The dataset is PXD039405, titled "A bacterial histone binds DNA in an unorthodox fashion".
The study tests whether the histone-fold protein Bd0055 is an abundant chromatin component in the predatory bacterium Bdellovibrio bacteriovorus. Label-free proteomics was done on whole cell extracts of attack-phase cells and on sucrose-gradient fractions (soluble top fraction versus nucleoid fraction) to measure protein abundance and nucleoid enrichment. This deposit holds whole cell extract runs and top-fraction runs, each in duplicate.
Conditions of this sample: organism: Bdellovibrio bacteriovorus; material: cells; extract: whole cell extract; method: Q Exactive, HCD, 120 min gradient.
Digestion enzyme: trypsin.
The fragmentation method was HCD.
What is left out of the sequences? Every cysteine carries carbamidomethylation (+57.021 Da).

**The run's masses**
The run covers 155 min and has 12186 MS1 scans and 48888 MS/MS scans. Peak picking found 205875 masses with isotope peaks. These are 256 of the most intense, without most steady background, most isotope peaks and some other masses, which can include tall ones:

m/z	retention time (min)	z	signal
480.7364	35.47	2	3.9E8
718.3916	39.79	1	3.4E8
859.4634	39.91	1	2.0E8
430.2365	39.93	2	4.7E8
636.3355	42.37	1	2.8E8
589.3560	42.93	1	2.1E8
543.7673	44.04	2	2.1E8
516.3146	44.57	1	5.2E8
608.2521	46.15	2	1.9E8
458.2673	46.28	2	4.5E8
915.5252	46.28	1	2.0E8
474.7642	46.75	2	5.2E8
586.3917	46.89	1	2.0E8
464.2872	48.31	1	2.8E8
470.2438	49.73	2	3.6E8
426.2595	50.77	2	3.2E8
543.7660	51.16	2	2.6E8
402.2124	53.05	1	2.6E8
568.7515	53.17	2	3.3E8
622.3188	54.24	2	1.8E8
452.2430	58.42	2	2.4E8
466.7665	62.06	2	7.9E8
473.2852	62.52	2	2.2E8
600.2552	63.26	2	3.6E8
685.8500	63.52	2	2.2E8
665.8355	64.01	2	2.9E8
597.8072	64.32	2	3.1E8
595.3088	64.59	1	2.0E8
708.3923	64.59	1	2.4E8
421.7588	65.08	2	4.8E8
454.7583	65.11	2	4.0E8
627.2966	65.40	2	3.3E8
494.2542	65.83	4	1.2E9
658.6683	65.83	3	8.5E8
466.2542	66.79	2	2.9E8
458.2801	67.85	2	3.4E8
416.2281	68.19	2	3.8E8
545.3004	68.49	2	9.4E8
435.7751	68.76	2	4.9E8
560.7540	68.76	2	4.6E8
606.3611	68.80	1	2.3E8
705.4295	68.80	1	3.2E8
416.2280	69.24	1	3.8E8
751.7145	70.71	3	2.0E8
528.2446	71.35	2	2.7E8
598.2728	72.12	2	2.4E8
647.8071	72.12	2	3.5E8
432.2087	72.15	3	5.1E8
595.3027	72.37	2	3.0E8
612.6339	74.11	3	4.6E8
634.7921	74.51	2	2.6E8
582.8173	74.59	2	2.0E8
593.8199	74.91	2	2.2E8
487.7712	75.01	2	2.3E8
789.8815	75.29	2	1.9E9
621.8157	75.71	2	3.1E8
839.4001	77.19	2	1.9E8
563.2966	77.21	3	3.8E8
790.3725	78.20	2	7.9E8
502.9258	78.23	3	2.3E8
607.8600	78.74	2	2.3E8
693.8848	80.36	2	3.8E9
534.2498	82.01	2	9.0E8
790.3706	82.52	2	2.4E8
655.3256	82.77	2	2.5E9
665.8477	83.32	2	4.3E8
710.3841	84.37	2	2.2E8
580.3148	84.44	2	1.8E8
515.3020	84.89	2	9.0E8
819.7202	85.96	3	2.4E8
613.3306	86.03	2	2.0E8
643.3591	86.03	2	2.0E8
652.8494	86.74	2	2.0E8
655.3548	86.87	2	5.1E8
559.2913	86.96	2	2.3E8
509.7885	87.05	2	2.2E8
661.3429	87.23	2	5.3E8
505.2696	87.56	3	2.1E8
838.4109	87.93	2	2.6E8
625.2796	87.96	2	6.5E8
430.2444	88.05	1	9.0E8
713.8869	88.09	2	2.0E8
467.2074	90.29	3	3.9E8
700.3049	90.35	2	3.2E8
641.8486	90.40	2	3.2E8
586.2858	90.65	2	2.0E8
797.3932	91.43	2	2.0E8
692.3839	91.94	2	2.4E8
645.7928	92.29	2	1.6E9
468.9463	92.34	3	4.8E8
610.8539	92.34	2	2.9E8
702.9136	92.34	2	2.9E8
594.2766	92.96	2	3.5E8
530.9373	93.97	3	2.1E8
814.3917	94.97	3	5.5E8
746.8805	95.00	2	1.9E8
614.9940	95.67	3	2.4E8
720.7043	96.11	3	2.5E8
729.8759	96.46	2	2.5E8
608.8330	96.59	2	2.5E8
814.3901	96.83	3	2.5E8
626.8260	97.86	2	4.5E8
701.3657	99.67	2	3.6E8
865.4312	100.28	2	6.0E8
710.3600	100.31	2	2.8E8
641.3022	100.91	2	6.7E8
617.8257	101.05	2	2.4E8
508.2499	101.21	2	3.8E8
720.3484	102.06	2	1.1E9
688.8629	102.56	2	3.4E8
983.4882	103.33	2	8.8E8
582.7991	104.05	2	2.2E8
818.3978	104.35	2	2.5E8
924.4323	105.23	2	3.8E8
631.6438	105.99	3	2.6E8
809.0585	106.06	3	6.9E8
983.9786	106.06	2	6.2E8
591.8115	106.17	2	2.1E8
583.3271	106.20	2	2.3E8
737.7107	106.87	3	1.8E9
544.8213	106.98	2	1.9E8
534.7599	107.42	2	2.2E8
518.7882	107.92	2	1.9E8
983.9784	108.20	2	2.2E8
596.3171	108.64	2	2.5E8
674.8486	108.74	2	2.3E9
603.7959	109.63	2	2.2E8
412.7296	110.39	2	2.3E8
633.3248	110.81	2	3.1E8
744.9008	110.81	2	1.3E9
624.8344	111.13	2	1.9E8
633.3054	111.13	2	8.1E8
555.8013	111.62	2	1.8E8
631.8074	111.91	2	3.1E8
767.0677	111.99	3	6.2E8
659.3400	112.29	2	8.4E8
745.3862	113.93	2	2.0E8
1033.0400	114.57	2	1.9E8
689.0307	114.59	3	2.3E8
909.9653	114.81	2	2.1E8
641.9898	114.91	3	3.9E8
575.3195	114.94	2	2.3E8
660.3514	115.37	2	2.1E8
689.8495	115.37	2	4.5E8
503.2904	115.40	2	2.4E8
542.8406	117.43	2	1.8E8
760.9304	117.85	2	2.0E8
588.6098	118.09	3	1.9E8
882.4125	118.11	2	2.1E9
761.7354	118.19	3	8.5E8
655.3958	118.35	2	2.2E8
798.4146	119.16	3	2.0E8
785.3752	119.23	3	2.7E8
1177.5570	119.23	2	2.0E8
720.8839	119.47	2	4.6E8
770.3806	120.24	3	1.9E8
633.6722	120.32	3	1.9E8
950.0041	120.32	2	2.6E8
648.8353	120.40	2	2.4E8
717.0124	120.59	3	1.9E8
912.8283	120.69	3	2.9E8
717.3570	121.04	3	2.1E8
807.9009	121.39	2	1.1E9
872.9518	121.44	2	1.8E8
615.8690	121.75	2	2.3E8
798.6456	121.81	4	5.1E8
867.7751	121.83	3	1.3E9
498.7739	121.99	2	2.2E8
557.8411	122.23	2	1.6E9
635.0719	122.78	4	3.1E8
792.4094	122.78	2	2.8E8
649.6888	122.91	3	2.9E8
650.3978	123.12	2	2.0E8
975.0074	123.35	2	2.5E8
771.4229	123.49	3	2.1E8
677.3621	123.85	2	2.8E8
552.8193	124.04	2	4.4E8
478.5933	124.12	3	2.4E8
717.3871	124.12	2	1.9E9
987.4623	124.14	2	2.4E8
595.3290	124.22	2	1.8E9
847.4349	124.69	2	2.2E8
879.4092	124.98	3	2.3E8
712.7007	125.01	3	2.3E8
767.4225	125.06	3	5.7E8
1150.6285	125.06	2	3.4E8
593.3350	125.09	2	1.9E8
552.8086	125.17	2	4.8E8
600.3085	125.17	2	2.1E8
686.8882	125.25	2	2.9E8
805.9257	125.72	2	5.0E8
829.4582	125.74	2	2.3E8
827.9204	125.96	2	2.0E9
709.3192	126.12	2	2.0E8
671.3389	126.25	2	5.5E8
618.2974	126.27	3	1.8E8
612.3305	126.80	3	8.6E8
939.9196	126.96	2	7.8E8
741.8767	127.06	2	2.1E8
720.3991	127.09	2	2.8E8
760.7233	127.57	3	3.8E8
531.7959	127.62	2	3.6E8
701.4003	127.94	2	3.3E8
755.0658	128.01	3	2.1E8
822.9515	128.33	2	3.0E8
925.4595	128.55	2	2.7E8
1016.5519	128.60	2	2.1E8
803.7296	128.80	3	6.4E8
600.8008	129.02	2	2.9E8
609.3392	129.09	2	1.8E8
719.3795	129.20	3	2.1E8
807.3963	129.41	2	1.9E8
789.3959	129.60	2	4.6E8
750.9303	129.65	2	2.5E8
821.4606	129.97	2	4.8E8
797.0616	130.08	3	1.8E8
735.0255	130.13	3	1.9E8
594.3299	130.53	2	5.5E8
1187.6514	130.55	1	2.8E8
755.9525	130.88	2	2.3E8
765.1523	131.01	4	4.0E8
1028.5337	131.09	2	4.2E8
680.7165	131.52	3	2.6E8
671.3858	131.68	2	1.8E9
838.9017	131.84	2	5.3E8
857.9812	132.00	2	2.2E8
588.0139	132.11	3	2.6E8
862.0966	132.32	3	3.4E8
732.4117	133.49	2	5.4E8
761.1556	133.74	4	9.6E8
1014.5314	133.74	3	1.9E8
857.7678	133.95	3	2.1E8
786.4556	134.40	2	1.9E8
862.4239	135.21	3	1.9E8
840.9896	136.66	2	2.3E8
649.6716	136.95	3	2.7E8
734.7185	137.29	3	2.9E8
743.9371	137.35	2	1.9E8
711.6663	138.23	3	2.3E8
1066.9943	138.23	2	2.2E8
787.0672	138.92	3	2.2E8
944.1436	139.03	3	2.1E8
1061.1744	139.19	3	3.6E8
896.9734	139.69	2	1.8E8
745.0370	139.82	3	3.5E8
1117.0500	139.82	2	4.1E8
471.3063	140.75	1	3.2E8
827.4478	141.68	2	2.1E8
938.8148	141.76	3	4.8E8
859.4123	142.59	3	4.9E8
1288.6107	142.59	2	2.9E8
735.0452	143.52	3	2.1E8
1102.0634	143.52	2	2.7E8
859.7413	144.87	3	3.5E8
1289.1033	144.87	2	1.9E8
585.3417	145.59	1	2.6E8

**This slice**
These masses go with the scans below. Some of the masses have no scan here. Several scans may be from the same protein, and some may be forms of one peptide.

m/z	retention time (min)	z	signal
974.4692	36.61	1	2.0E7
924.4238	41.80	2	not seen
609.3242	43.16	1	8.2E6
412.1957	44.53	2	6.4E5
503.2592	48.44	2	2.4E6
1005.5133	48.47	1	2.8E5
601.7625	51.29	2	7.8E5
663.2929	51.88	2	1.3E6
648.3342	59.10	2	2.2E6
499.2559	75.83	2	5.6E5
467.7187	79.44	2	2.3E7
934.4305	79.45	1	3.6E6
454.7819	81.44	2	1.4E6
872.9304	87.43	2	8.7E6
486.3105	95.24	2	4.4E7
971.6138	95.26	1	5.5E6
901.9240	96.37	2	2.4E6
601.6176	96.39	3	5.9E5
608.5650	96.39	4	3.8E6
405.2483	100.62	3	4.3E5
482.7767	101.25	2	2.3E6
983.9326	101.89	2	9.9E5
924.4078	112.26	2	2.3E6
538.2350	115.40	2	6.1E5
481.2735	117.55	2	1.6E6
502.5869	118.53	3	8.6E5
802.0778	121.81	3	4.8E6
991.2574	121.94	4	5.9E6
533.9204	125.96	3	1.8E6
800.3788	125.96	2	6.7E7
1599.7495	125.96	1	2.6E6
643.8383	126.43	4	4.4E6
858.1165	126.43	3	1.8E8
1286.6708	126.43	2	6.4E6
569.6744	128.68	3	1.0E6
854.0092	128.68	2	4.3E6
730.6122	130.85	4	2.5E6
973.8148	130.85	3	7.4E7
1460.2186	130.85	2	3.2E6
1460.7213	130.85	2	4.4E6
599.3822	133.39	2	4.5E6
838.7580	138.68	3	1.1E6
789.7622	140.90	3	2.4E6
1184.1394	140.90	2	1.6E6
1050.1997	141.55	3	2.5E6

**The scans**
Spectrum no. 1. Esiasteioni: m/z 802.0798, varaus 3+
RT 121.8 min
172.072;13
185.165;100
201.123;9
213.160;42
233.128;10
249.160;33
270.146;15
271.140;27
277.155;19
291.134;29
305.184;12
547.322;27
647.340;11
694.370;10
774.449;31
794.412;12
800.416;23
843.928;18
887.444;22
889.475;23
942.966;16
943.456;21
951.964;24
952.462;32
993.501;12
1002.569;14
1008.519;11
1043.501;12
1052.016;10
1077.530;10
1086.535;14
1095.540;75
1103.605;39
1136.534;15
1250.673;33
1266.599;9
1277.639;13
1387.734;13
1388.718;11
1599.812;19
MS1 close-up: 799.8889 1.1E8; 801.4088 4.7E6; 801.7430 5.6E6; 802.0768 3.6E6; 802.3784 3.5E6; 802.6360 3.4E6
Hits: {"LVSSIESSPDHFTLDNITALSR selected as M+2": 0.99}
Peak assignments: 547.32 -> y5; 774.45 -> y7; 889.48 -> y8; 1002.57 -> y9; 1103.61 -> y10; 1250.67 -> y11; 1387.73 -> y12; 694.37 -> y12(2+); 1599.81 -> y14; 800.42 -> y14(2+); 843.93 -> y15(2+); 887.44 -> y16(2+); 951.96 -> y17(2+); 1052.02 -> y19(2+); 1095.54 -> y20(2+); 213.16 -> b2; 942.97 -> y17-18(2+); 943.46 -> y17-17(2+); 1043.50 -> y19-17(2+); 1086.54 -> y20-18(2+); 185.17 -> a2; 201.12 -> internal-SI; 952.46 -> y17(2+) 13C

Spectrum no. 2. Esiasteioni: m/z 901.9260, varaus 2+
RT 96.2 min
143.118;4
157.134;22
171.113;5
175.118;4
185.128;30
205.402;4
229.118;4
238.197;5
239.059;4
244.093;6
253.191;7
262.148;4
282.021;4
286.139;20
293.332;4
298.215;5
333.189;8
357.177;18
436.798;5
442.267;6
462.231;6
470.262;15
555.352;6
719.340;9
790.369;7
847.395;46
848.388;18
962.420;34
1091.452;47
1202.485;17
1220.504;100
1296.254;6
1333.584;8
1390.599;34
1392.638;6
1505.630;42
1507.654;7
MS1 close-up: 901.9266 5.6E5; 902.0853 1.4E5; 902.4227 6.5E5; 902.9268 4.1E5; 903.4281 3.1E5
Hits: {"ALIDGIEEDGAQEEASR": 0.99}
Peak assignments: 175.12 -> y1; 262.15 -> y2; 333.19 -> y3; 462.23 -> y4; 719.34 -> y6; 790.37 -> y7; 847.40 -> y8; 962.42 -> y9; 1091.45 -> y10; 1220.50 -> y11; 1333.58 -> y12; 1390.60 -> y13; 1505.63 -> y14; 185.13 -> b2; 298.22 -> b3; 470.26 -> b5; 1202.49 -> y11-18; 157.13 -> a2; 442.27 -> a5; 143.12 -> internal-GI-28; 171.11 -> internal-GI; 229.12 -> internal-ID; 244.09 -> internal-DGA; 286.14 -> internal-IDG

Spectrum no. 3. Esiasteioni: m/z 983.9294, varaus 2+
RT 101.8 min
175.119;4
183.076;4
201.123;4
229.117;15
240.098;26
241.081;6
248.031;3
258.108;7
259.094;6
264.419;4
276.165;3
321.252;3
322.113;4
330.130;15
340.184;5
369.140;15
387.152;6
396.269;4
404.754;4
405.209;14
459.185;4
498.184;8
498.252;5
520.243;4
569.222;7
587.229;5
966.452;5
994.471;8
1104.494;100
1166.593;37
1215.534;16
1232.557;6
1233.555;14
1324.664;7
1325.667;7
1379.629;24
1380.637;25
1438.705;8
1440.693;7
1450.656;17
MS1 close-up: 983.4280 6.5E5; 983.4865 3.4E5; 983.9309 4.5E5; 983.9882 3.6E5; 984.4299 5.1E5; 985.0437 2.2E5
Hits: {"EQEEAFQPVCDLDETR selected as M+1": 0.99}
Peak assignments: 175.12 -> y1; 276.17 -> y2; 405.21 -> y3; 520.24 -> y4; 1104.49 -> y9; 1232.56 -> y10; 1379.63 -> y11; 1450.66 -> y12; 258.11 -> b2; 387.15 -> b3; 587.23 -> b5; 1215.53 -> y10-17; 240.10 -> b2-18; 241.08 -> b2-17; 369.14 -> b3-18; 498.18 -> b4-18; 569.22 -> b5-18; 201.12 -> internal-DL-28; 229.12 -> internal-DL; 259.09 -> internal-EE; 330.13 -> internal-EEA; 1233.56 -> y10 13C; 1380.64 -> y11 13C

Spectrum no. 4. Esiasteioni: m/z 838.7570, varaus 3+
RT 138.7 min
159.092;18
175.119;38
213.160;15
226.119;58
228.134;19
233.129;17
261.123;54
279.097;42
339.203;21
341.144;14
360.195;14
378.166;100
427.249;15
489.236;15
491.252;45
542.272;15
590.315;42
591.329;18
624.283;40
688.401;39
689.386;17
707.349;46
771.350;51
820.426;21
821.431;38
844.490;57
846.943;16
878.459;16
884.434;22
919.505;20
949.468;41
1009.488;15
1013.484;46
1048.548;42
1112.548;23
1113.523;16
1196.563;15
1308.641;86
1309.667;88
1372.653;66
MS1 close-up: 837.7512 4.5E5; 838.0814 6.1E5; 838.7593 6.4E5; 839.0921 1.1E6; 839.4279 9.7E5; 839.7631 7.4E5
Hits: {"YDVIVVDPQLPYVELFNSTM(ox)R": 0.99}
Peak assignments: 175.12 -> y1; 624.28 -> y5; 771.35 -> y6; 884.43 -> y7; 1013.48 -> y8; 1112.55 -> y9; 1372.65 -> y11; 279.10 -> b2; 378.17 -> b3; 491.25 -> b4; 590.32 -> b5; 689.39 -> b6; 707.35 -> y6-64; 1048.55 -> y9-64; 339.20 -> internal-PQL; 341.14 -> internal-DPQ; 360.20 -> internal-PYV; 489.24 -> internal-PYVE

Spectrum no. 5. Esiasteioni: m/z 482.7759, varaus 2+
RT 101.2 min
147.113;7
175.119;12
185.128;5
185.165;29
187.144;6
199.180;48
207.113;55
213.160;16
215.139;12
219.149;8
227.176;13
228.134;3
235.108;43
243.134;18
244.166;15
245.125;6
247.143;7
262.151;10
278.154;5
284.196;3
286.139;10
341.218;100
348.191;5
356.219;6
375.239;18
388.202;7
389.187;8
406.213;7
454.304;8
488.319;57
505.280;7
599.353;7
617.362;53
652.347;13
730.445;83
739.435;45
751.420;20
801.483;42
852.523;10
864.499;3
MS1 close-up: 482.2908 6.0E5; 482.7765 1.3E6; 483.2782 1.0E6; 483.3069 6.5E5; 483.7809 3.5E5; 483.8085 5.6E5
Hits: {"YALEILSR": 0.99}
Peak assignments: 175.12 -> y1; 262.15 -> y2; 375.24 -> y3; 488.32 -> y4; 617.36 -> y5; 730.45 -> y6; 801.48 -> y7; 235.11 -> b2; 348.19 -> b3; 245.13 -> y2-17; 599.35 -> y5-18; 207.11 -> a2; 185.13 -> internal-AL; 215.14 -> internal-LE-28; 243.13 -> internal-LE; 356.22 -> internal-LEI
Another precursor seems to contribute: LLGVEIPPK (2+, m/z 483.31): 147.11 -> y1; 227.18 -> b2; 244.17 -> y2; 284.20 -> b3; 341.22 -> y3; 454.30 -> y4; 739.44 -> y7; 852.52 -> y8

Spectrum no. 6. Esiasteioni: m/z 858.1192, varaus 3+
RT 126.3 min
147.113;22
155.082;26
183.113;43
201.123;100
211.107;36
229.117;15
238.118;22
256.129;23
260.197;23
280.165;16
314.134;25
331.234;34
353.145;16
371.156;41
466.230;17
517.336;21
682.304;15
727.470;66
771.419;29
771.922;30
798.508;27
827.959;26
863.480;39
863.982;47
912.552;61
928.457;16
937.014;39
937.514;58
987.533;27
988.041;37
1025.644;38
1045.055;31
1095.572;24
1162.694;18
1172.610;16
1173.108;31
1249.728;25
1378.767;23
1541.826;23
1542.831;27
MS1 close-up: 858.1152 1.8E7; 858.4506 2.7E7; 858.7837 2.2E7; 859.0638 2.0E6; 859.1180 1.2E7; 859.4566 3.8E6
Hits: {"EVGPTDTFALYESHLNAPISVALK": 0.99}
Peak assignments: 147.11 -> y1; 260.20 -> y2; 331.23 -> y3; 517.34 -> y5; 727.47 -> y7; 798.51 -> y8; 912.55 -> y9; 1025.64 -> y10; 1162.69 -> y11; 1249.73 -> y12; 1378.77 -> y13; 1541.83 -> y14; 771.42 -> y14(2+); 827.96 -> y15(2+); 863.48 -> y16(2+); 937.01 -> y17(2+); 987.53 -> y18(2+); 1045.06 -> y19(2+); 1095.57 -> y20(2+); 1172.61 -> y22(2+); 229.12 -> b2; 211.11 -> b2-18; 466.23 -> b5-18; 682.30 -> b7-18; 201.12 -> a2; 155.08 -> internal-GP; 238.12 -> internal-GPT-18; 256.13 -> internal-GPT; 314.13 -> internal-PTD; 371.16 -> internal-GPTD; 771.92 -> y14(2+) 13C; 863.98 -> y16(2+) 13C; 937.51 -> y17(2+) 13C; 988.04 -> y18(2+) 13C; 1173.11 -> y22(2+) 13C; 1542.83 -> y14 13C

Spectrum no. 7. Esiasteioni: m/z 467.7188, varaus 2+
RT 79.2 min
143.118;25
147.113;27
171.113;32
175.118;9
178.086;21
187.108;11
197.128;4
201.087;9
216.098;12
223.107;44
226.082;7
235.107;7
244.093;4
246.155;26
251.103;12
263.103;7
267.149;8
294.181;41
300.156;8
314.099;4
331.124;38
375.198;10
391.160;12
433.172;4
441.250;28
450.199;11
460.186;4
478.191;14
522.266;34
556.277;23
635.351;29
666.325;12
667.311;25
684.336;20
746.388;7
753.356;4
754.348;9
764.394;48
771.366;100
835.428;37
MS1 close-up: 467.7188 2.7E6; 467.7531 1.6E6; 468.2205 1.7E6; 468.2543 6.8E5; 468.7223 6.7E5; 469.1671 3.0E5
Hits: {"YSQDFFK": 0.99}
Peak assignments: 147.11 -> y1; 294.18 -> y2; 441.25 -> y3; 556.28 -> y4; 684.34 -> y5; 771.37 -> y6; 251.10 -> b2; 666.33 -> y5-18; 667.31 -> y5-17; 753.36 -> y6-18; 754.35 -> y6-17; 223.11 -> a2; 216.10 -> internal-SQ; 235.11 -> internal-DF-28; 244.09 -> internal-QD; 263.10 -> internal-DF; 331.12 -> internal-SQD; 391.16 -> internal-QDF; 478.19 -> internal-SQDF
Another precursor seems to contribute: VAELFEAR (2+, m/z 467.75): 171.11 -> b2; 175.12 -> y1; 246.16 -> y2; 300.16 -> b3; 375.20 -> y3; 522.27 -> y4; 635.35 -> y5; 764.39 -> y6; 835.43 -> y7

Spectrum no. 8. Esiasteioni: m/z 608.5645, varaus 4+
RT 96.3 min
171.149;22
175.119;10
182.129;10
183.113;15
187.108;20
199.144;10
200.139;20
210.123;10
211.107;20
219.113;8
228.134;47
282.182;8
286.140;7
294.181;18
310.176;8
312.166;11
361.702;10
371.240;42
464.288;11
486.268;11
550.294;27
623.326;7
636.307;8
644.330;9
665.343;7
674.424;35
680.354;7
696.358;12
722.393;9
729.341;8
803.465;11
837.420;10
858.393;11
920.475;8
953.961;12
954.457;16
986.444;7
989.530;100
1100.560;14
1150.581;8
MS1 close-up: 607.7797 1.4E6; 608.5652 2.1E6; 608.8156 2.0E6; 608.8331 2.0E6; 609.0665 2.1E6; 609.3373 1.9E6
Hits: {"QVVVVGDYNVAHEAIDVHDPVR": 0.90}
Peak assignments: 175.12 -> y1; 371.24 -> y3; 486.27 -> y4; 623.33 -> y5; 312.17 -> y5(2+); 722.39 -> y6; 361.70 -> y6(2+); 837.42 -> y7; 1150.58 -> y10; 644.33 -> y11(2+); 953.96 -> y17(2+); 636.31 -> y17(3+); 228.13 -> b2; 210.12 -> b2-18; 211.11 -> b2-17; 310.18 -> b3-17; 680.35 -> b7-17; 200.14 -> a2; 171.15 -> internal-VV-28; 199.14 -> internal-VV; 954.46 -> y17(2+) 13C
Another precursor seems to contribute: VQGEEPLAVFK (2+, m/z 608.83): 294.18 -> y2; 464.29 -> y4; 674.42 -> y6; 803.47 -> y7; 989.53 -> y9

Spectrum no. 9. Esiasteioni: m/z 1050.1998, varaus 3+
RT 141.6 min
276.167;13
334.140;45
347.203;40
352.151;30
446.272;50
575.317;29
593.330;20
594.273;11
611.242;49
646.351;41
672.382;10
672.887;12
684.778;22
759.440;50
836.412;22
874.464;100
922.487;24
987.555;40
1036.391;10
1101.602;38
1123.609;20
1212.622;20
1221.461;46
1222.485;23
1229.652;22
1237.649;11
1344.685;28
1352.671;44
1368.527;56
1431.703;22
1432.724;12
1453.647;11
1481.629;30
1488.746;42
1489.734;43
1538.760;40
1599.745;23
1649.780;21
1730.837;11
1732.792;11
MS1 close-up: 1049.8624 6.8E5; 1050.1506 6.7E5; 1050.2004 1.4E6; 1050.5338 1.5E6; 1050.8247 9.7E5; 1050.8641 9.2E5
Hits: {"STYIELEIQNLLNQGSDQNIDLAEVATR selected as M+1": 0.98}
Peak assignments: 276.17 -> y2; 347.20 -> y3; 446.27 -> y4; 575.32 -> y5; 646.35 -> y6; 759.44 -> y7; 874.46 -> y8; 987.56 -> y9; 1101.60 -> y10; 1229.65 -> y11; 1344.69 -> y12; 1431.70 -> y13; 1488.75 -> y14; 1730.84 -> y16; 352.15 -> b3; 594.27 -> b5; 836.41 -> b7; 1212.62 -> y11-17; 1599.75 -> y15-17; 334.14 -> b3-18

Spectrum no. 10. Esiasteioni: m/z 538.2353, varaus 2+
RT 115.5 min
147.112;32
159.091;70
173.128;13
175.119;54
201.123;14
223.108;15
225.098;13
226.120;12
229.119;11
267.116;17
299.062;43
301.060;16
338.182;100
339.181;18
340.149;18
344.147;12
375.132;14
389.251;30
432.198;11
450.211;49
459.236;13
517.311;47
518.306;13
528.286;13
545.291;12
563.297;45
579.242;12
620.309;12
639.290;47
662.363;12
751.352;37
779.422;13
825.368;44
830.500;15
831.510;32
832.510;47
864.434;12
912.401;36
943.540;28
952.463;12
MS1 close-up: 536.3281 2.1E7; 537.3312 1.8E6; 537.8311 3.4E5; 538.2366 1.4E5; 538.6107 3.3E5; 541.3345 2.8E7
Hits: {"YSWWDYR": 0.90}
Peak assignments: 175.12 -> y1; 338.18 -> y2; 639.29 -> y4; 825.37 -> y5; 912.40 -> y6; 223.11 -> a2; 159.09 -> immonium W

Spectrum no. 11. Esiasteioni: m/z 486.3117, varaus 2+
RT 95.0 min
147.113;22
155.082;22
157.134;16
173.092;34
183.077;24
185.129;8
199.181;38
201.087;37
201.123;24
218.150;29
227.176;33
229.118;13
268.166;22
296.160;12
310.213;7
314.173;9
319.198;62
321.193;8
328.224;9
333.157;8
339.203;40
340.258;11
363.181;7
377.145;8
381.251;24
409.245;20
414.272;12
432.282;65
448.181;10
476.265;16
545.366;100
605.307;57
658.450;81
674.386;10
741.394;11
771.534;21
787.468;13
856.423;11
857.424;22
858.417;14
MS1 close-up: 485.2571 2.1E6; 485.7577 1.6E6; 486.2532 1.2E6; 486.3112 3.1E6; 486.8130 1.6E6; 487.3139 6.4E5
Hits: {"EAIIILTAK": 0.99}
Peak assignments: 147.11 -> y1; 218.15 -> y2; 319.20 -> y3; 432.28 -> y4; 545.37 -> y5; 658.45 -> y6; 771.53 -> y7; 201.09 -> b2; 314.17 -> b3; 201.12 -> y2-17; 414.27 -> y4-18; 183.08 -> b2-18; 296.16 -> b3-18; 409.25 -> b4-18; 173.09 -> a2; 157.13 -> internal-AI-28; 185.13 -> internal-AI; 199.18 -> internal-II-28; 227.18 -> internal-II; 310.21 -> internal-ILT-18; 328.22 -> internal-ILT; 340.26 -> internal-III

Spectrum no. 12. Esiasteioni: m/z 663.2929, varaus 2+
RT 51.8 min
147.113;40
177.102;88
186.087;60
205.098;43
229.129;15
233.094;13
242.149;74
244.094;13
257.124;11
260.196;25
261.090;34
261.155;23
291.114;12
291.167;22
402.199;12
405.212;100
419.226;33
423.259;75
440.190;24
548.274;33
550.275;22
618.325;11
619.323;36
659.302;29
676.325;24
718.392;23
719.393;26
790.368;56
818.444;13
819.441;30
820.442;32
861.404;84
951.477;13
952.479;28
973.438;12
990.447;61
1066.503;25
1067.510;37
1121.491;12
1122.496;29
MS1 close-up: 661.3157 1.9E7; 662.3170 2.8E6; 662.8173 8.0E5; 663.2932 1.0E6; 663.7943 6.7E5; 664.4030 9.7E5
Hits: {"GFMEANQEQGSK": 0.99}
Peak assignments: 147.11 -> y1; 291.17 -> y3; 419.23 -> y4; 548.27 -> y5; 676.33 -> y6; 790.37 -> y7; 861.40 -> y8; 990.45 -> y9; 1121.49 -> y10; 205.10 -> b2; 402.20 -> y4-17; 659.30 -> y6-17; 177.10 -> a2; 186.09 -> internal-AN; 233.09 -> internal-ME-28; 261.09 -> internal-ME

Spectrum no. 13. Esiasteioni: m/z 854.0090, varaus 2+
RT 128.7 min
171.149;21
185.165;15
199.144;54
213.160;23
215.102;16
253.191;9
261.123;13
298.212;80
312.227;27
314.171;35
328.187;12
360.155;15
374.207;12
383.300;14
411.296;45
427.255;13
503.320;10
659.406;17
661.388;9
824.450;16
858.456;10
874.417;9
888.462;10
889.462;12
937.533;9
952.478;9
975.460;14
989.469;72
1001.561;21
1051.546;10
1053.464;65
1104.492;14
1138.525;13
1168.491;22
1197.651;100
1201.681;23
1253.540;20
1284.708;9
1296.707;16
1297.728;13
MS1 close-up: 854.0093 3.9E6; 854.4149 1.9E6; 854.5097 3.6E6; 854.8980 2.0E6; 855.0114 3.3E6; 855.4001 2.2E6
Hits: {"VVVIVPYIYSSQLVK": 0.99}
Peak assignments: 661.39 -> y6; 824.45 -> y7; 937.53 -> y8; 1197.65 -> y10; 1296.71 -> y11; 199.14 -> b2; 298.21 -> b3; 411.30 -> b4; 171.15 -> a2; 383.30 -> a4; 312.23 -> internal-VVI; 374.21 -> internal-PYI
Another precursor seems to contribute: DPFM(ox)SIDQVGVGSLVK (2+, m/z 854.43): 360.16 -> b3; 503.32 -> y5; 659.41 -> y7; 1001.56 -> y10; 1201.68 -> y12

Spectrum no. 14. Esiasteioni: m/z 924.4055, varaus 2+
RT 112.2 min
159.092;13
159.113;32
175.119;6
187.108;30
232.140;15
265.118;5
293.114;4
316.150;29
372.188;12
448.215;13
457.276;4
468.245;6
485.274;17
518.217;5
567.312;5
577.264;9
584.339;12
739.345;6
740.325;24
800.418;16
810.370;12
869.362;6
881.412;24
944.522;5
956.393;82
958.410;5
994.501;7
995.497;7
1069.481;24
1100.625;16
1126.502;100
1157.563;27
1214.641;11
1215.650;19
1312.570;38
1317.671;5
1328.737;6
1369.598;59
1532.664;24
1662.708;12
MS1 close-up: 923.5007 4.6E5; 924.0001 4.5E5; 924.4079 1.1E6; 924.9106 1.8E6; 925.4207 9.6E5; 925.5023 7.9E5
Hits: {"SVEYGWGISEYESEGR": 0.99}
Peak assignments: 175.12 -> y1; 232.14 -> y2; 448.22 -> y4; 577.26 -> y5; 740.33 -> y6; 869.36 -> y7; 956.39 -> y8; 1069.48 -> y9; 1126.50 -> y10; 1312.57 -> y11; 1369.60 -> y12; 1532.66 -> y13; 187.11 -> b2; 316.15 -> b3; 159.11 -> a2; 265.12 -> internal-EY-28; 293.11 -> internal-EY; 159.09 -> immonium W

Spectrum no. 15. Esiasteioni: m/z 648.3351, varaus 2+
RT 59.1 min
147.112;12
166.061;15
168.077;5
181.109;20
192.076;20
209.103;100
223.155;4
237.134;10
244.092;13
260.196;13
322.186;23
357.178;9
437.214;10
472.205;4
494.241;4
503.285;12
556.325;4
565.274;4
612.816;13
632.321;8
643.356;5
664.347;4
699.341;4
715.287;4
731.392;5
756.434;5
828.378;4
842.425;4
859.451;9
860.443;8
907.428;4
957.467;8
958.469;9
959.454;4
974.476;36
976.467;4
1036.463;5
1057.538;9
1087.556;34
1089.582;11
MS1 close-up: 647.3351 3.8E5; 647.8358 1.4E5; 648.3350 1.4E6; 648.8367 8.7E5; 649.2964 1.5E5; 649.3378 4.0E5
Hits: {"AHIDQVENELK": 0.99}
Peak assignments: 147.11 -> y1; 260.20 -> y2; 503.29 -> y4; 632.32 -> y5; 731.39 -> y6; 859.45 -> y7; 974.48 -> y8; 1087.56 -> y9; 612.82 -> y10(2+); 209.10 -> b2; 322.19 -> b3; 437.21 -> b4; 565.27 -> b5; 664.35 -> b6; 907.43 -> b8; 1036.46 -> b9; 842.43 -> y7-17; 181.11 -> a2; 244.09 -> internal-DQ; 357.18 -> internal-IDQ; 472.21 -> internal-DQVE

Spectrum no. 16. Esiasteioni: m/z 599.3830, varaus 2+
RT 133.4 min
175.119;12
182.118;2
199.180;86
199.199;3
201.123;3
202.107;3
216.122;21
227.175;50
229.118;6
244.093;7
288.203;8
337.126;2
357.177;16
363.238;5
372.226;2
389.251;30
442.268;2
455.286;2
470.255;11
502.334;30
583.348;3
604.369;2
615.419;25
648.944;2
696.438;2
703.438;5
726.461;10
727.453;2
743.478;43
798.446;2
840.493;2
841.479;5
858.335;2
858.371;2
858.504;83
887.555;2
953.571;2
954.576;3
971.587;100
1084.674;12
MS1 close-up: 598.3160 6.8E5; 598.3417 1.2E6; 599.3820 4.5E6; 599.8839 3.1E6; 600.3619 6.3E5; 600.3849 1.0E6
Hits: {"LLLDQLITLR": 0.99}
Peak assignments: 175.12 -> y1; 288.20 -> y2; 389.25 -> y3; 502.33 -> y4; 615.42 -> y5; 743.48 -> y6; 858.50 -> y7; 971.59 -> y8; 1084.67 -> y9; 227.18 -> b2; 455.29 -> b4; 583.35 -> b5; 372.23 -> y3-17; 363.24 -> y6-18(2+); 840.49 -> y7-18; 841.48 -> y7-17; 953.57 -> y8-18; 199.18 -> a2; 201.12 -> internal-LD-28; 229.12 -> internal-LD; 244.09 -> internal-DQ; 357.18 -> internal-LDQ

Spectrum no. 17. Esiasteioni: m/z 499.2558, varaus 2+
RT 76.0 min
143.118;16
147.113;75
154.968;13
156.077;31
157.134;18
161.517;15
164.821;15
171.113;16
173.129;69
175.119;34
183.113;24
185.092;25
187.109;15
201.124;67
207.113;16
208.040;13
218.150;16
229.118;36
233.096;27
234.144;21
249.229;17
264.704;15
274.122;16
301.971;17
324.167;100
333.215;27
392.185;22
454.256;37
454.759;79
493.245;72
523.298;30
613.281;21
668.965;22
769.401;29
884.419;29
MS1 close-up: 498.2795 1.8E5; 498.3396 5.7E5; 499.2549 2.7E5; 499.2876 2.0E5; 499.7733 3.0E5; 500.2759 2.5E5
Hits: {"IDYICVSK": 0.99}
Peak assignments: 147.11 -> y1; 234.14 -> y2; 333.22 -> y3; 493.25 -> y4; 769.40 -> y6; 884.42 -> y7; 229.12 -> b2; 392.19 -> b3; 201.12 -> a2

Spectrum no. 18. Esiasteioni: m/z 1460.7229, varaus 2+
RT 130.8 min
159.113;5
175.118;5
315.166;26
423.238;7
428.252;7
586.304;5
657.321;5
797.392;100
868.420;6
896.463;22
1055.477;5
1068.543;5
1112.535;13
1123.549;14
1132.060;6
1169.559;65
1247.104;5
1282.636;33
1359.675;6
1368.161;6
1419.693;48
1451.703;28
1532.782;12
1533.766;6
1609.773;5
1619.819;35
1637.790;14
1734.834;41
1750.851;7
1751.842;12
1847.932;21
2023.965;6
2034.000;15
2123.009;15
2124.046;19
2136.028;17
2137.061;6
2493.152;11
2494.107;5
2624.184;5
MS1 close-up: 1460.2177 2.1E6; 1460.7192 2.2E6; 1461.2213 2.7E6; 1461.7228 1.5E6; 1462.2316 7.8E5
Hits: {"SVQINDQTWIDSLHLGSEVPNYFTR selected as M+1": 0.99}
Peak assignments: 175.12 -> y1; 423.24 -> y3; 586.30 -> y4; 797.39 -> y6; 896.46 -> y7; 1112.54 -> y9; 1169.56 -> y10; 1282.64 -> y11; 1419.69 -> y12; 1532.78 -> y13; 1619.82 -> y14; 1734.83 -> y15; 1847.93 -> y16; 2034.00 -> y17; 1132.06 -> y19(2+); 315.17 -> b3; 428.25 -> b4; 657.32 -> b6; 1637.79 -> b14; 1750.85 -> b15; 2023.97 -> b18; 2123.01 -> b19; 1123.55 -> y19-17(2+); 868.42 -> b8-18; 1055.48 -> b9-17; 159.11 -> a2; 1451.70 -> p-17(2+); 1751.84 -> b15 13C

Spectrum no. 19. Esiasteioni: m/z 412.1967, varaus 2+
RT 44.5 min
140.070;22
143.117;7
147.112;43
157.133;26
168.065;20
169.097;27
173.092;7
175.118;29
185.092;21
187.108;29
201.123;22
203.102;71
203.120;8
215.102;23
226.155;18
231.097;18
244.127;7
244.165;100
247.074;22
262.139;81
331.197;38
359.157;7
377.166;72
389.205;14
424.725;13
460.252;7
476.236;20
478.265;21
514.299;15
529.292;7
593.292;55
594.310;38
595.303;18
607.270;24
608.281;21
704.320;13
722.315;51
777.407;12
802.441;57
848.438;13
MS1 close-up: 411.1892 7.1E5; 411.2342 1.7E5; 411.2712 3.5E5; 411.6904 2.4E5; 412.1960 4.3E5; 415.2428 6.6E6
Hits: {"TEDFSPK": 0.99}
Peak assignments: 147.11 -> y1; 244.17 -> y2; 331.20 -> y3; 478.27 -> y4; 593.29 -> y5; 231.10 -> b2; 226.16 -> y2-18; 460.25 -> y4-18; 704.32 -> y6-18; 203.10 -> a2

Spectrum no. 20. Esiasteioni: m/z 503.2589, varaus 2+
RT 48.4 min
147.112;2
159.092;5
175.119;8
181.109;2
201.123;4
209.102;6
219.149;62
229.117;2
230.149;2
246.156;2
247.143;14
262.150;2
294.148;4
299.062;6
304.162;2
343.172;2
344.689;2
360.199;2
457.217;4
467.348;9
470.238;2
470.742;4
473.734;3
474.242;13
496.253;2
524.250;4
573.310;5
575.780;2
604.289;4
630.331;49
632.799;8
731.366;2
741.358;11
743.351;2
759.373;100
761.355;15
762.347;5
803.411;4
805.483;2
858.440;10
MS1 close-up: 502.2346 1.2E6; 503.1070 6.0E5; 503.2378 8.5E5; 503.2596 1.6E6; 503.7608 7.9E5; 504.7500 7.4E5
Hits: {"FVEGVNNAR": 0.99}
Peak assignments: 175.12 -> y1; 246.16 -> y2; 360.20 -> y3; 474.24 -> y4; 573.31 -> y5; 630.33 -> y6; 759.37 -> y7; 858.44 -> y8; 247.14 -> b2; 343.17 -> y3-17; 457.22 -> y4-17; 741.36 -> y7-18; 219.15 -> a2; 201.12 -> internal-VE-28; 229.12 -> internal-VE

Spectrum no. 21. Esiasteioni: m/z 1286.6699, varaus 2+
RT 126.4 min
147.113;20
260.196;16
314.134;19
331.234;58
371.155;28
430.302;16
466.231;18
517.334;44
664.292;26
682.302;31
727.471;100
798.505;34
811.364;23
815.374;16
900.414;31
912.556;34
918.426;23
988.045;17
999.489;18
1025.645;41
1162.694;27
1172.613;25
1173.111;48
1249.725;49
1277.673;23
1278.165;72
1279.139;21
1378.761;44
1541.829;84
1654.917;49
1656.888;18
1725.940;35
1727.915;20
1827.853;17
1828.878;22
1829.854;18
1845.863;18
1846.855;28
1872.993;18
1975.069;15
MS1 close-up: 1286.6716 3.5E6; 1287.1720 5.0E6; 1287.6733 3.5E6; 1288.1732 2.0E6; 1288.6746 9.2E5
The same neutral mass as scan 6, in a different charge state and at about the same time. Shared peaks include that scan's y7, y8, y9, y11, y12, y13, y14 and y22(2+).
Hits: {"EVGPTDTFALYESHLNAPISVALK": 0.99}
Peak assignments: 147.11 -> y1; 260.20 -> y2; 331.23 -> y3; 430.30 -> y4; 517.33 -> y5; 727.47 -> y7; 798.51 -> y8; 912.56 -> y9; 1162.69 -> y11; 1249.73 -> y12; 1378.76 -> y13; 1541.83 -> y14; 1654.92 -> y15; 1725.94 -> y16; 1172.61 -> y22(2+); 918.43 -> b9; 1845.86 -> b17; 466.23 -> b5-18; 682.30 -> b7-18; 900.41 -> b9-18; 1827.85 -> b17-18; 1278.17 -> p-17(2+); 314.13 -> internal-PTD; 371.16 -> internal-GPTD; 1173.11 -> y22(2+) 13C; 1846.86 -> b17 13C

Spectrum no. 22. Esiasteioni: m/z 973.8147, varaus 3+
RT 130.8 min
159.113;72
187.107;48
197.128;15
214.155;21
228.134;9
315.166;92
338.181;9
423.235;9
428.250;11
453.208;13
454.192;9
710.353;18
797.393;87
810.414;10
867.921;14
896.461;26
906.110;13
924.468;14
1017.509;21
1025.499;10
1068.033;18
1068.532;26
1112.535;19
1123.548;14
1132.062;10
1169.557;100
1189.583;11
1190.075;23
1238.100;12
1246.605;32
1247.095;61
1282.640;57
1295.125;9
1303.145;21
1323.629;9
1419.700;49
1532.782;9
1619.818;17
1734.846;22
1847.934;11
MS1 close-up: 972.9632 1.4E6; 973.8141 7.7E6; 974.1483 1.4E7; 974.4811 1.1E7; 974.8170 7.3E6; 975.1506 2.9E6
Hits: {"SVQINDQTWIDSLHLGSEVPNYFTR": 0.99}
Peak assignments: 423.24 -> y3; 797.39 -> y6; 896.46 -> y7; 1025.50 -> y8; 1112.54 -> y9; 1169.56 -> y10; 1282.64 -> y11; 1419.70 -> y12; 710.35 -> y12(2+); 1532.78 -> y13; 1619.82 -> y14; 810.41 -> y14(2+); 1734.85 -> y15; 867.92 -> y15(2+); 1847.93 -> y16; 924.47 -> y16(2+); 1017.51 -> y17(2+); 1068.03 -> y18(2+); 1132.06 -> y19(2+); 1189.58 -> y20(2+); 1246.61 -> y21(2+); 1303.15 -> y22(2+); 187.11 -> b2; 315.17 -> b3; 428.25 -> b4; 1123.55 -> y19-17(2+); 159.11 -> a2; 197.13 -> internal-VP; 228.13 -> internal-VQ; 338.18 -> internal-SLH; 453.21 -> internal-DSLH; 1068.53 -> y18(2+) 13C; 1190.08 -> y20(2+) 13C

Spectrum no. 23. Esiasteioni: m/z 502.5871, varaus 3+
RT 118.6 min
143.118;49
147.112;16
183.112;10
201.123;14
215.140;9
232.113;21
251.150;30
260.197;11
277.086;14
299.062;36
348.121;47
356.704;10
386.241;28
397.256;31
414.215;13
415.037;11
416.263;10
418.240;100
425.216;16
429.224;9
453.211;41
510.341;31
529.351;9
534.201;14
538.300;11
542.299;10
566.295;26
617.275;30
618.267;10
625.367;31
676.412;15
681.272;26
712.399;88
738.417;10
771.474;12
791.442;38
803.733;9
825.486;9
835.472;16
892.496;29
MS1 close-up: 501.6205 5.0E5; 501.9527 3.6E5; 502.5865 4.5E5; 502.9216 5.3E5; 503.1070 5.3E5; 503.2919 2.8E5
Hits: {"M(ox)EAWFISDIHLK": 0.50, "M(ox)EAWFLSDIHLK": 0.50}
Mass alone cannot separate the I and L versions.
Peak assignments under the best match: 147.11 -> y1; 260.20 -> y2; 397.26 -> y3; 510.34 -> y4; 625.37 -> y5; 712.40 -> y6; 356.70 -> y6(2+); 825.49 -> y7; 277.09 -> b2; 348.12 -> b3; 534.20 -> b4; 681.27 -> b5; 617.28 -> b5-64; 453.21 -> internal-SDIH

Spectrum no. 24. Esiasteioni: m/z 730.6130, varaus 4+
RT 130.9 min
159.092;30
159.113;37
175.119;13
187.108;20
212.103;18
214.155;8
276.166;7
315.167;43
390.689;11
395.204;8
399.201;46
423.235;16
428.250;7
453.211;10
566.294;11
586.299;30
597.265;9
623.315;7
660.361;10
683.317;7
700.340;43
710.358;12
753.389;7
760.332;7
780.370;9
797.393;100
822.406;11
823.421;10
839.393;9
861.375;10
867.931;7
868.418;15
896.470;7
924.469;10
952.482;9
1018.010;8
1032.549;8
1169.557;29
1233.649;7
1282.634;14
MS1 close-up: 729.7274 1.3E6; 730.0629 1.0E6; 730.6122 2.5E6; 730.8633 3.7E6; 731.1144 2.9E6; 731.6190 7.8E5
Same neutral mass as scan 22, at another charge and at about the same time. The peaks in common include that scan's y3, y6, y7, y10, y11, y12(2+), y15(2+) and y16(2+).
Hits: {"SVQINDQTWIDSLHLGSEVPNYFTR": 0.99}
Peak assignments: 175.12 -> y1; 276.17 -> y2; 423.24 -> y3; 586.30 -> y4; 700.34 -> y5; 797.39 -> y6; 399.20 -> y6(2+); 896.47 -> y7; 1169.56 -> y10; 1282.63 -> y11; 710.36 -> y12(2+); 867.93 -> y15(2+); 924.47 -> y16(2+); 187.11 -> b2; 315.17 -> b3; 428.25 -> b4; 683.32 -> y5-17; 780.37 -> y6-17; 390.69 -> y6-17(2+); 868.42 -> b8-18; 159.11 -> a2; 212.10 -> internal-PN; 395.20 -> internal-HLGS; 453.21 -> internal-DSLH; 159.09 -> immonium W

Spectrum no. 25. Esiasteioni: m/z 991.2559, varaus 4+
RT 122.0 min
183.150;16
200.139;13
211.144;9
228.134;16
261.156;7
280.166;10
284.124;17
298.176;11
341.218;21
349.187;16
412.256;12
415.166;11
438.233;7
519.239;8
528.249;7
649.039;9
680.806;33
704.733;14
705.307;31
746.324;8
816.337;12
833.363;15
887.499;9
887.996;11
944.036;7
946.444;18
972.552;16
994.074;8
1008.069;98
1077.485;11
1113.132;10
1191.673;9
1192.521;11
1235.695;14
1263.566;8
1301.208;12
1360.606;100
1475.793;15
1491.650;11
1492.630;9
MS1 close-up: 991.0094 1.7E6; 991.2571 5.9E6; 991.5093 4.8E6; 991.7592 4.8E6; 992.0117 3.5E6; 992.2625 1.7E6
Hits: {"NLLAKPELGPIRPGSETLGAPISSAMPADMLQGEEEGGK selected as M+1": 0.99}
Peak assignments: 261.16 -> y3; 519.24 -> y5; 705.31 -> y7; 833.36 -> y8; 946.44 -> y9; 1077.49 -> y10; 1192.52 -> y11; 1263.57 -> y12; 1360.61 -> y13; 680.81 -> y13(2+); 1491.65 -> y14; 746.32 -> y14(2+); 228.13 -> b2; 341.22 -> b3; 412.26 -> b4; 887.50 -> b17(2+); 944.04 -> b18(2+); 972.55 -> b19(2+); 1008.07 -> b20(2+); 704.73 -> b21(3+); 1113.13 -> b22(2+); 1235.70 -> b25(2+); 1301.21 -> b26(2+); 816.34 -> y8-17; 200.14 -> a2; 183.15 -> internal-PI-28; 211.14 -> internal-PI; 280.17 -> internal-PIS-18; 284.12 -> internal-PAD; 298.18 -> internal-PIS; 415.17 -> internal-MPAD; 528.25 -> internal-PADML; 888.00 -> b17(2+) 13C

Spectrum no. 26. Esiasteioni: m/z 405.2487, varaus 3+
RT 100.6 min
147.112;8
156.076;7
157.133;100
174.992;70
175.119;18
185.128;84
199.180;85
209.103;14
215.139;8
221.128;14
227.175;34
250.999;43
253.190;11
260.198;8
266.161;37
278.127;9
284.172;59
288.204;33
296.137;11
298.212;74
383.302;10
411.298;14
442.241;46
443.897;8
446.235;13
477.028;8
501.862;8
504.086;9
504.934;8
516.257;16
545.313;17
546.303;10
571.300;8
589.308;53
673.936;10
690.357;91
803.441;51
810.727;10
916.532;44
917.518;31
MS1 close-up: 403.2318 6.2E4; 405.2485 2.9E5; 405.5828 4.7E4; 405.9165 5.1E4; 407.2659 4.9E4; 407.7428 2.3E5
Hits: {"IAILITFSAHK": 0.99}
Peak assignments: 147.11 -> y1; 284.17 -> y2; 442.24 -> y4; 589.31 -> y5; 690.36 -> y6; 803.44 -> y7; 916.53 -> y8; 185.13 -> b2; 298.21 -> b3; 411.30 -> b4; 266.16 -> y2-18; 571.30 -> y5-18; 157.13 -> a2; 383.30 -> a4; 199.18 -> internal-IL-28; 209.10 -> internal-AH; 215.14 -> internal-IT; 227.18 -> internal-IL; 278.13 -> internal-SAH-18; 296.14 -> internal-SAH

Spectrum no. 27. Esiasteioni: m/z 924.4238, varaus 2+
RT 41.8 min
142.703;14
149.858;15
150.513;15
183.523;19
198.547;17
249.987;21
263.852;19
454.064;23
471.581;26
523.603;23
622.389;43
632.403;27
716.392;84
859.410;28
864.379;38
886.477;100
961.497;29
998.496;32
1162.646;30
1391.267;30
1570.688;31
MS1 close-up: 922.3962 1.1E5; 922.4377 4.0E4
Hits: none found

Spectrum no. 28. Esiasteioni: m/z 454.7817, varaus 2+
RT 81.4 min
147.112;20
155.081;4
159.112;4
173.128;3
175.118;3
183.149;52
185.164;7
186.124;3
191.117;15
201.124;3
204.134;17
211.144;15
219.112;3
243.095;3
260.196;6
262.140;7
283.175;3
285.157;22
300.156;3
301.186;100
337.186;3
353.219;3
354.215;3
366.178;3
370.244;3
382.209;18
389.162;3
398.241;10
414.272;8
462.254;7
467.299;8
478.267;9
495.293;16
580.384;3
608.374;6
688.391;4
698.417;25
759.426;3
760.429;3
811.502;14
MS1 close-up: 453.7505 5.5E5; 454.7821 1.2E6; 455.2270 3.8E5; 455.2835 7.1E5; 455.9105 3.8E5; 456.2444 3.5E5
Hits: {"PLGNILPGK": 0.50, "PLGNIIPGK": 0.50}
Mass alone cannot separate the I and L versions.
Peak assignments under the best match: 147.11 -> y1; 204.13 -> y2; 301.19 -> y3; 414.27 -> y4; 698.42 -> y7; 811.50 -> y8; 211.14 -> b2; 382.21 -> b4; 495.29 -> b5; 608.37 -> b6; 186.12 -> y2-18; 283.18 -> y3-18; 478.27 -> b5-17; 183.15 -> a2; 354.22 -> a4; 467.30 -> a5; 580.38 -> a6; 155.08 -> internal-PG; 285.16 -> internal-LGN; 398.24 -> internal-LGNI

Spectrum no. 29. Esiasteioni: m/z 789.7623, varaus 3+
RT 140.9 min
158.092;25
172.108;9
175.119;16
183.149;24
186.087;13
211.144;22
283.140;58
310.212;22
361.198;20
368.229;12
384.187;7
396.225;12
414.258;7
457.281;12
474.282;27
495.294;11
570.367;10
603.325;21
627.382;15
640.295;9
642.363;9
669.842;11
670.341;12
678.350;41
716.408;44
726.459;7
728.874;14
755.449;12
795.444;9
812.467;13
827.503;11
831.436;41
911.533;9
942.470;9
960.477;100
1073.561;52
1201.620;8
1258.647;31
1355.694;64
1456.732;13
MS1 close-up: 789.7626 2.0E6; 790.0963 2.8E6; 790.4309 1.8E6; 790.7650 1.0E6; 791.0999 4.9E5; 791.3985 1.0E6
Hits: {"NAPIVFLGVTPGQIEDLELWR": 0.99}
Peak assignments: 175.12 -> y1; 361.20 -> y2; 474.28 -> y3; 603.33 -> y4; 716.41 -> y5; 831.44 -> y6; 960.48 -> y7; 1073.56 -> y8; 1201.62 -> y9; 1258.65 -> y10; 1355.69 -> y11; 678.35 -> y11(2+); 1456.73 -> y12; 728.87 -> y12(2+); 186.09 -> b2; 283.14 -> b3; 396.23 -> b4; 495.29 -> b5; 642.36 -> b6; 755.45 -> b7; 812.47 -> b8; 911.53 -> b9; 942.47 -> y7-18; 669.84 -> y11-17(2+); 795.44 -> b8-17; 158.09 -> a2; 368.23 -> a4; 183.15 -> internal-PI-28; 211.14 -> internal-PI; 310.21 -> internal-PIV; 384.19 -> internal-TPGQ; 457.28 -> internal-PIVF; 570.37 -> internal-PIVFL; 627.38 -> internal-PIVFLG; 640.30 -> internal-PGQIED; 670.34 -> y11-17(2+) 13C

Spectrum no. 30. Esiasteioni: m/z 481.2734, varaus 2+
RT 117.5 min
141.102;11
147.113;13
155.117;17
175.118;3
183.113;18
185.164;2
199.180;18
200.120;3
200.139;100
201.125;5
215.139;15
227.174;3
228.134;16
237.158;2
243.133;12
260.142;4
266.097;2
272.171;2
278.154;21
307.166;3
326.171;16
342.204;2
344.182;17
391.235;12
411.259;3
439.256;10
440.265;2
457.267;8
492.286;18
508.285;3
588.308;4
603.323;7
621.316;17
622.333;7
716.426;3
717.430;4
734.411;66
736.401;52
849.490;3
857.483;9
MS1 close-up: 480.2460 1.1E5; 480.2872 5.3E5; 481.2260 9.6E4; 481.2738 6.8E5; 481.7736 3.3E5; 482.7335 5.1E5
Hits: {"NILETLMK": 0.99}
Peak assignments: 147.11 -> y1; 278.15 -> y2; 391.24 -> y3; 492.29 -> y4; 734.41 -> y6; 228.13 -> b2; 260.14 -> y2-18; 603.32 -> y5-18; 200.14 -> a2; 199.18 -> internal-IL-28; 215.14 -> internal-TL; 227.17 -> internal-IL; 243.13 -> internal-LE; 326.17 -> internal-LET-18; 344.18 -> internal-LET; 457.27 -> internal-ILET

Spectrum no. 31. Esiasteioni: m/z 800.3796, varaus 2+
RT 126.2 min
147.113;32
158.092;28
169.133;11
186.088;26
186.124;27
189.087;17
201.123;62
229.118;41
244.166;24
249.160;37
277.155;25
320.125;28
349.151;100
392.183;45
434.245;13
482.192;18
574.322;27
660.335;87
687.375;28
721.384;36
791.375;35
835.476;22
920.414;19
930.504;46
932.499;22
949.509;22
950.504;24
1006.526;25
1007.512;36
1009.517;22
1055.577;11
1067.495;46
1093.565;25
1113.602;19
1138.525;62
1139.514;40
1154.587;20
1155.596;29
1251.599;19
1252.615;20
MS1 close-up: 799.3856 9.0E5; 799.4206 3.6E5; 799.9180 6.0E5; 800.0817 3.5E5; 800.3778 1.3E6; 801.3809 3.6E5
Hits: {"NAYIAFEMPETWK": 0.99}
Peak assignments: 147.11 -> y1; 434.25 -> y3; 660.34 -> y5; 791.38 -> y6; 920.41 -> y7; 1067.50 -> y8; 1138.53 -> y9; 1251.60 -> y10; 186.09 -> b2; 349.15 -> b3; 158.09 -> a2

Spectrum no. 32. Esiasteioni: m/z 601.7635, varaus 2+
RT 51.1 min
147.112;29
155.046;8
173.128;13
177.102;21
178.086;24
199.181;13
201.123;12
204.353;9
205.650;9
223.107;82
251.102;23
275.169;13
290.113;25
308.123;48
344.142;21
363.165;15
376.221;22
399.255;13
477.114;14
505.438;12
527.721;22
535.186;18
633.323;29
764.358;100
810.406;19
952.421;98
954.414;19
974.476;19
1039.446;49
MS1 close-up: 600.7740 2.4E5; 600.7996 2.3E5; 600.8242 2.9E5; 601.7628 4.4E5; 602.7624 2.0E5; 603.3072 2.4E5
Hits: {"YSGMMEQTGAK": 0.99}
Peak assignments: 147.11 -> y1; 275.17 -> y3; 376.22 -> y4; 633.32 -> y6; 764.36 -> y7; 952.42 -> y9; 1039.45 -> y10; 251.10 -> b2; 308.12 -> b3; 201.12 -> y2-17; 290.11 -> b3-18; 223.11 -> a2

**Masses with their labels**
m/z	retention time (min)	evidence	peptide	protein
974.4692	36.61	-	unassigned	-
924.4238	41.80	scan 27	unassigned	-
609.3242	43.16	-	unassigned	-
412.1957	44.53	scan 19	TEDFSPK	Uncharacterized protein (Q6MKB3)
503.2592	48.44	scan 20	FVEGVNNAR	Uncharacterized protein (Q6MHI4)
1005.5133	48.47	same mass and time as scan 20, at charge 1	FVEGVNNAR	Uncharacterized protein (Q6MHI4)
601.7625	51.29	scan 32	YSGMMEQTGAK	Uncharacterized protein (Q6MHI4)
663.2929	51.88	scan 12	GFMEANQEQGSK	Uncharacterized protein (Q6MHI4)
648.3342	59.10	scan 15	AHIDQVENELK	Exodeoxyribonuclease III (Q6MHL6)
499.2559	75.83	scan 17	IDYICVSK	Exodeoxyribonuclease III (Q6MHL6)
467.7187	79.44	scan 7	YSQDFFK	Uncharacterized protein (Q6MNZ3)
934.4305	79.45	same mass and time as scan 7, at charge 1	YSQDFFK	Uncharacterized protein (Q6MNZ3)
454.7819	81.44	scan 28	PLGNILPGK (I or L uncertain)	lpxH
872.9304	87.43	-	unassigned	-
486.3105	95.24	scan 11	EAIIILTAK	Uncharacterized protein (Q6MNZ3)
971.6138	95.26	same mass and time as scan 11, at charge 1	EAIIILTAK	Uncharacterized protein (Q6MNZ3)
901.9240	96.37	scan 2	ALIDGIEEDGAQEEASR	Uncharacterized protein (Q6MKB3)
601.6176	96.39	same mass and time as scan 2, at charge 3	ALIDGIEEDGAQEEASR	Uncharacterized protein (Q6MKB3)
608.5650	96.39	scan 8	QVVVVGDYNVAHEAIDVHDPVR	Exodeoxyribonuclease III (Q6MHL6)
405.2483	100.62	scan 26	IAILITFSAHK	Uncharacterized protein (Q6MNZ3)
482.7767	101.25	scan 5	YALEILSR	Uncharacterized protein (Q6MKB3)
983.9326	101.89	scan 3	EQEEAFQPVCDLDETR selected as M+1	Uncharacterized protein (Q6MHI4)
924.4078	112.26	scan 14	SVEYGWGISEYESEGR	Exodeoxyribonuclease III (Q6MHL6)
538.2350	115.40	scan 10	YSWWDYR	Exodeoxyribonuclease III (Q6MHL6)
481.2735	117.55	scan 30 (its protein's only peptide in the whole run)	NILETLMK	Transglycosylase SLT domain-containing protein (Q6MM18) (rests on one peptide)
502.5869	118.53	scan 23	M(ox)EAWFISDIHLK (I or L uncertain)	lpxH
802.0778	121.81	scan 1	LVSSIESSPDHFTLDNITALSR selected as M+2	Uncharacterized protein (Q6MKB3)
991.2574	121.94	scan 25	NLLAKPELGPIRPGSETLGAPISSAMPADMLQGEEEGGK selected as M+1	Uncharacterized protein (Q6MNZ3)
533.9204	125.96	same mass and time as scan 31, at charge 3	NAYIAFEMPETWK	Uncharacterized protein (Q6MNZ3)
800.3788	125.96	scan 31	NAYIAFEMPETWK	Uncharacterized protein (Q6MNZ3)
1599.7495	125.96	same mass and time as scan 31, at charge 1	NAYIAFEMPETWK	Uncharacterized protein (Q6MNZ3)
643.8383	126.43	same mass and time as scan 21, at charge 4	EVGPTDTFALYESHLNAPISVALK	Uncharacterized protein (Q6MNZ3)
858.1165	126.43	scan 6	EVGPTDTFALYESHLNAPISVALK	Uncharacterized protein (Q6MNZ3)
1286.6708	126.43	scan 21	EVGPTDTFALYESHLNAPISVALK	Uncharacterized protein (Q6MNZ3)
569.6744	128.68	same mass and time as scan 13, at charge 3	VVVIVPYIYSSQLVK	Uncharacterized protein (Q6MHI4)
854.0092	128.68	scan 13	VVVIVPYIYSSQLVK	Uncharacterized protein (Q6MHI4)
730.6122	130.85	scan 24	SVQINDQTWIDSLHLGSEVPNYFTR	Uncharacterized protein (Q6MNZ3)
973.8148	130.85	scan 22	SVQINDQTWIDSLHLGSEVPNYFTR	Uncharacterized protein (Q6MNZ3)
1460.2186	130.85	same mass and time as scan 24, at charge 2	SVQINDQTWIDSLHLGSEVPNYFTR	Uncharacterized protein (Q6MNZ3)
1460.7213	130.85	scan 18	SVQINDQTWIDSLHLGSEVPNYFTR selected as M+1	Uncharacterized protein (Q6MNZ3)
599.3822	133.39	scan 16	LLLDQLITLR	Uncharacterized protein (Q6MKB3)
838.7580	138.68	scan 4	YDVIVVDPQLPYVELFNSTM(ox)R	Uncharacterized protein (Q6MHI4)
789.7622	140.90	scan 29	NAPIVFLGVTPGQIEDLELWR	Uncharacterized protein (Q6MHI4)
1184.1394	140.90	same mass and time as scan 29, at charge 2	NAPIVFLGVTPGQIEDLELWR	Uncharacterized protein (Q6MHI4)
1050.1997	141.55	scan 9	STYIELEIQNLLNQGSDQNIDLAEVATR selected as M+1	Uncharacterized protein (Q6MKB3)

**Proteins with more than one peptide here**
- Scans 1, 2, 5, 9, 16 and 19: 6 peptides of Uncharacterized protein (Bd2492, Q6MKB3). These scans cover residues 2-51, 100-116, 148-157, 193-200 and 210-216 of its 353 residues.
- Scans 3, 4, 12, 13, 20, 29 and 32: 7 peptides of Uncharacterized protein (Bd3558, Q6MHI4). These scans cover residues 58-111, 121-129, 135-149, 177-192 and 221-231 of its 244 residues.
- Scans 6, 7, 11, 18, 21, 22, 24, 25, 26 and 31: 7 peptides of Uncharacterized protein (Bd1079, Q6MNZ3). These scans cover residues 25-37, 57-89, 104-128, 137-147, 153-159 and 171-209 of its 239 residues.
- Scans 8, 10, 14, 15 and 17: 5 peptides of Exodeoxyribonuclease III (Bd3524, Q6MHL6). These scans cover residues 68-78, 108-123, 172-193, 231-237 and 249-256 of its 285 residues.
- Scans 23 and 28: 2 peptides of UDP-2,3-diacylglucosamine hydrolase (lpxH, Q6MIH0). These scans cover residues 1-12 and 143-151 of its 253 residues.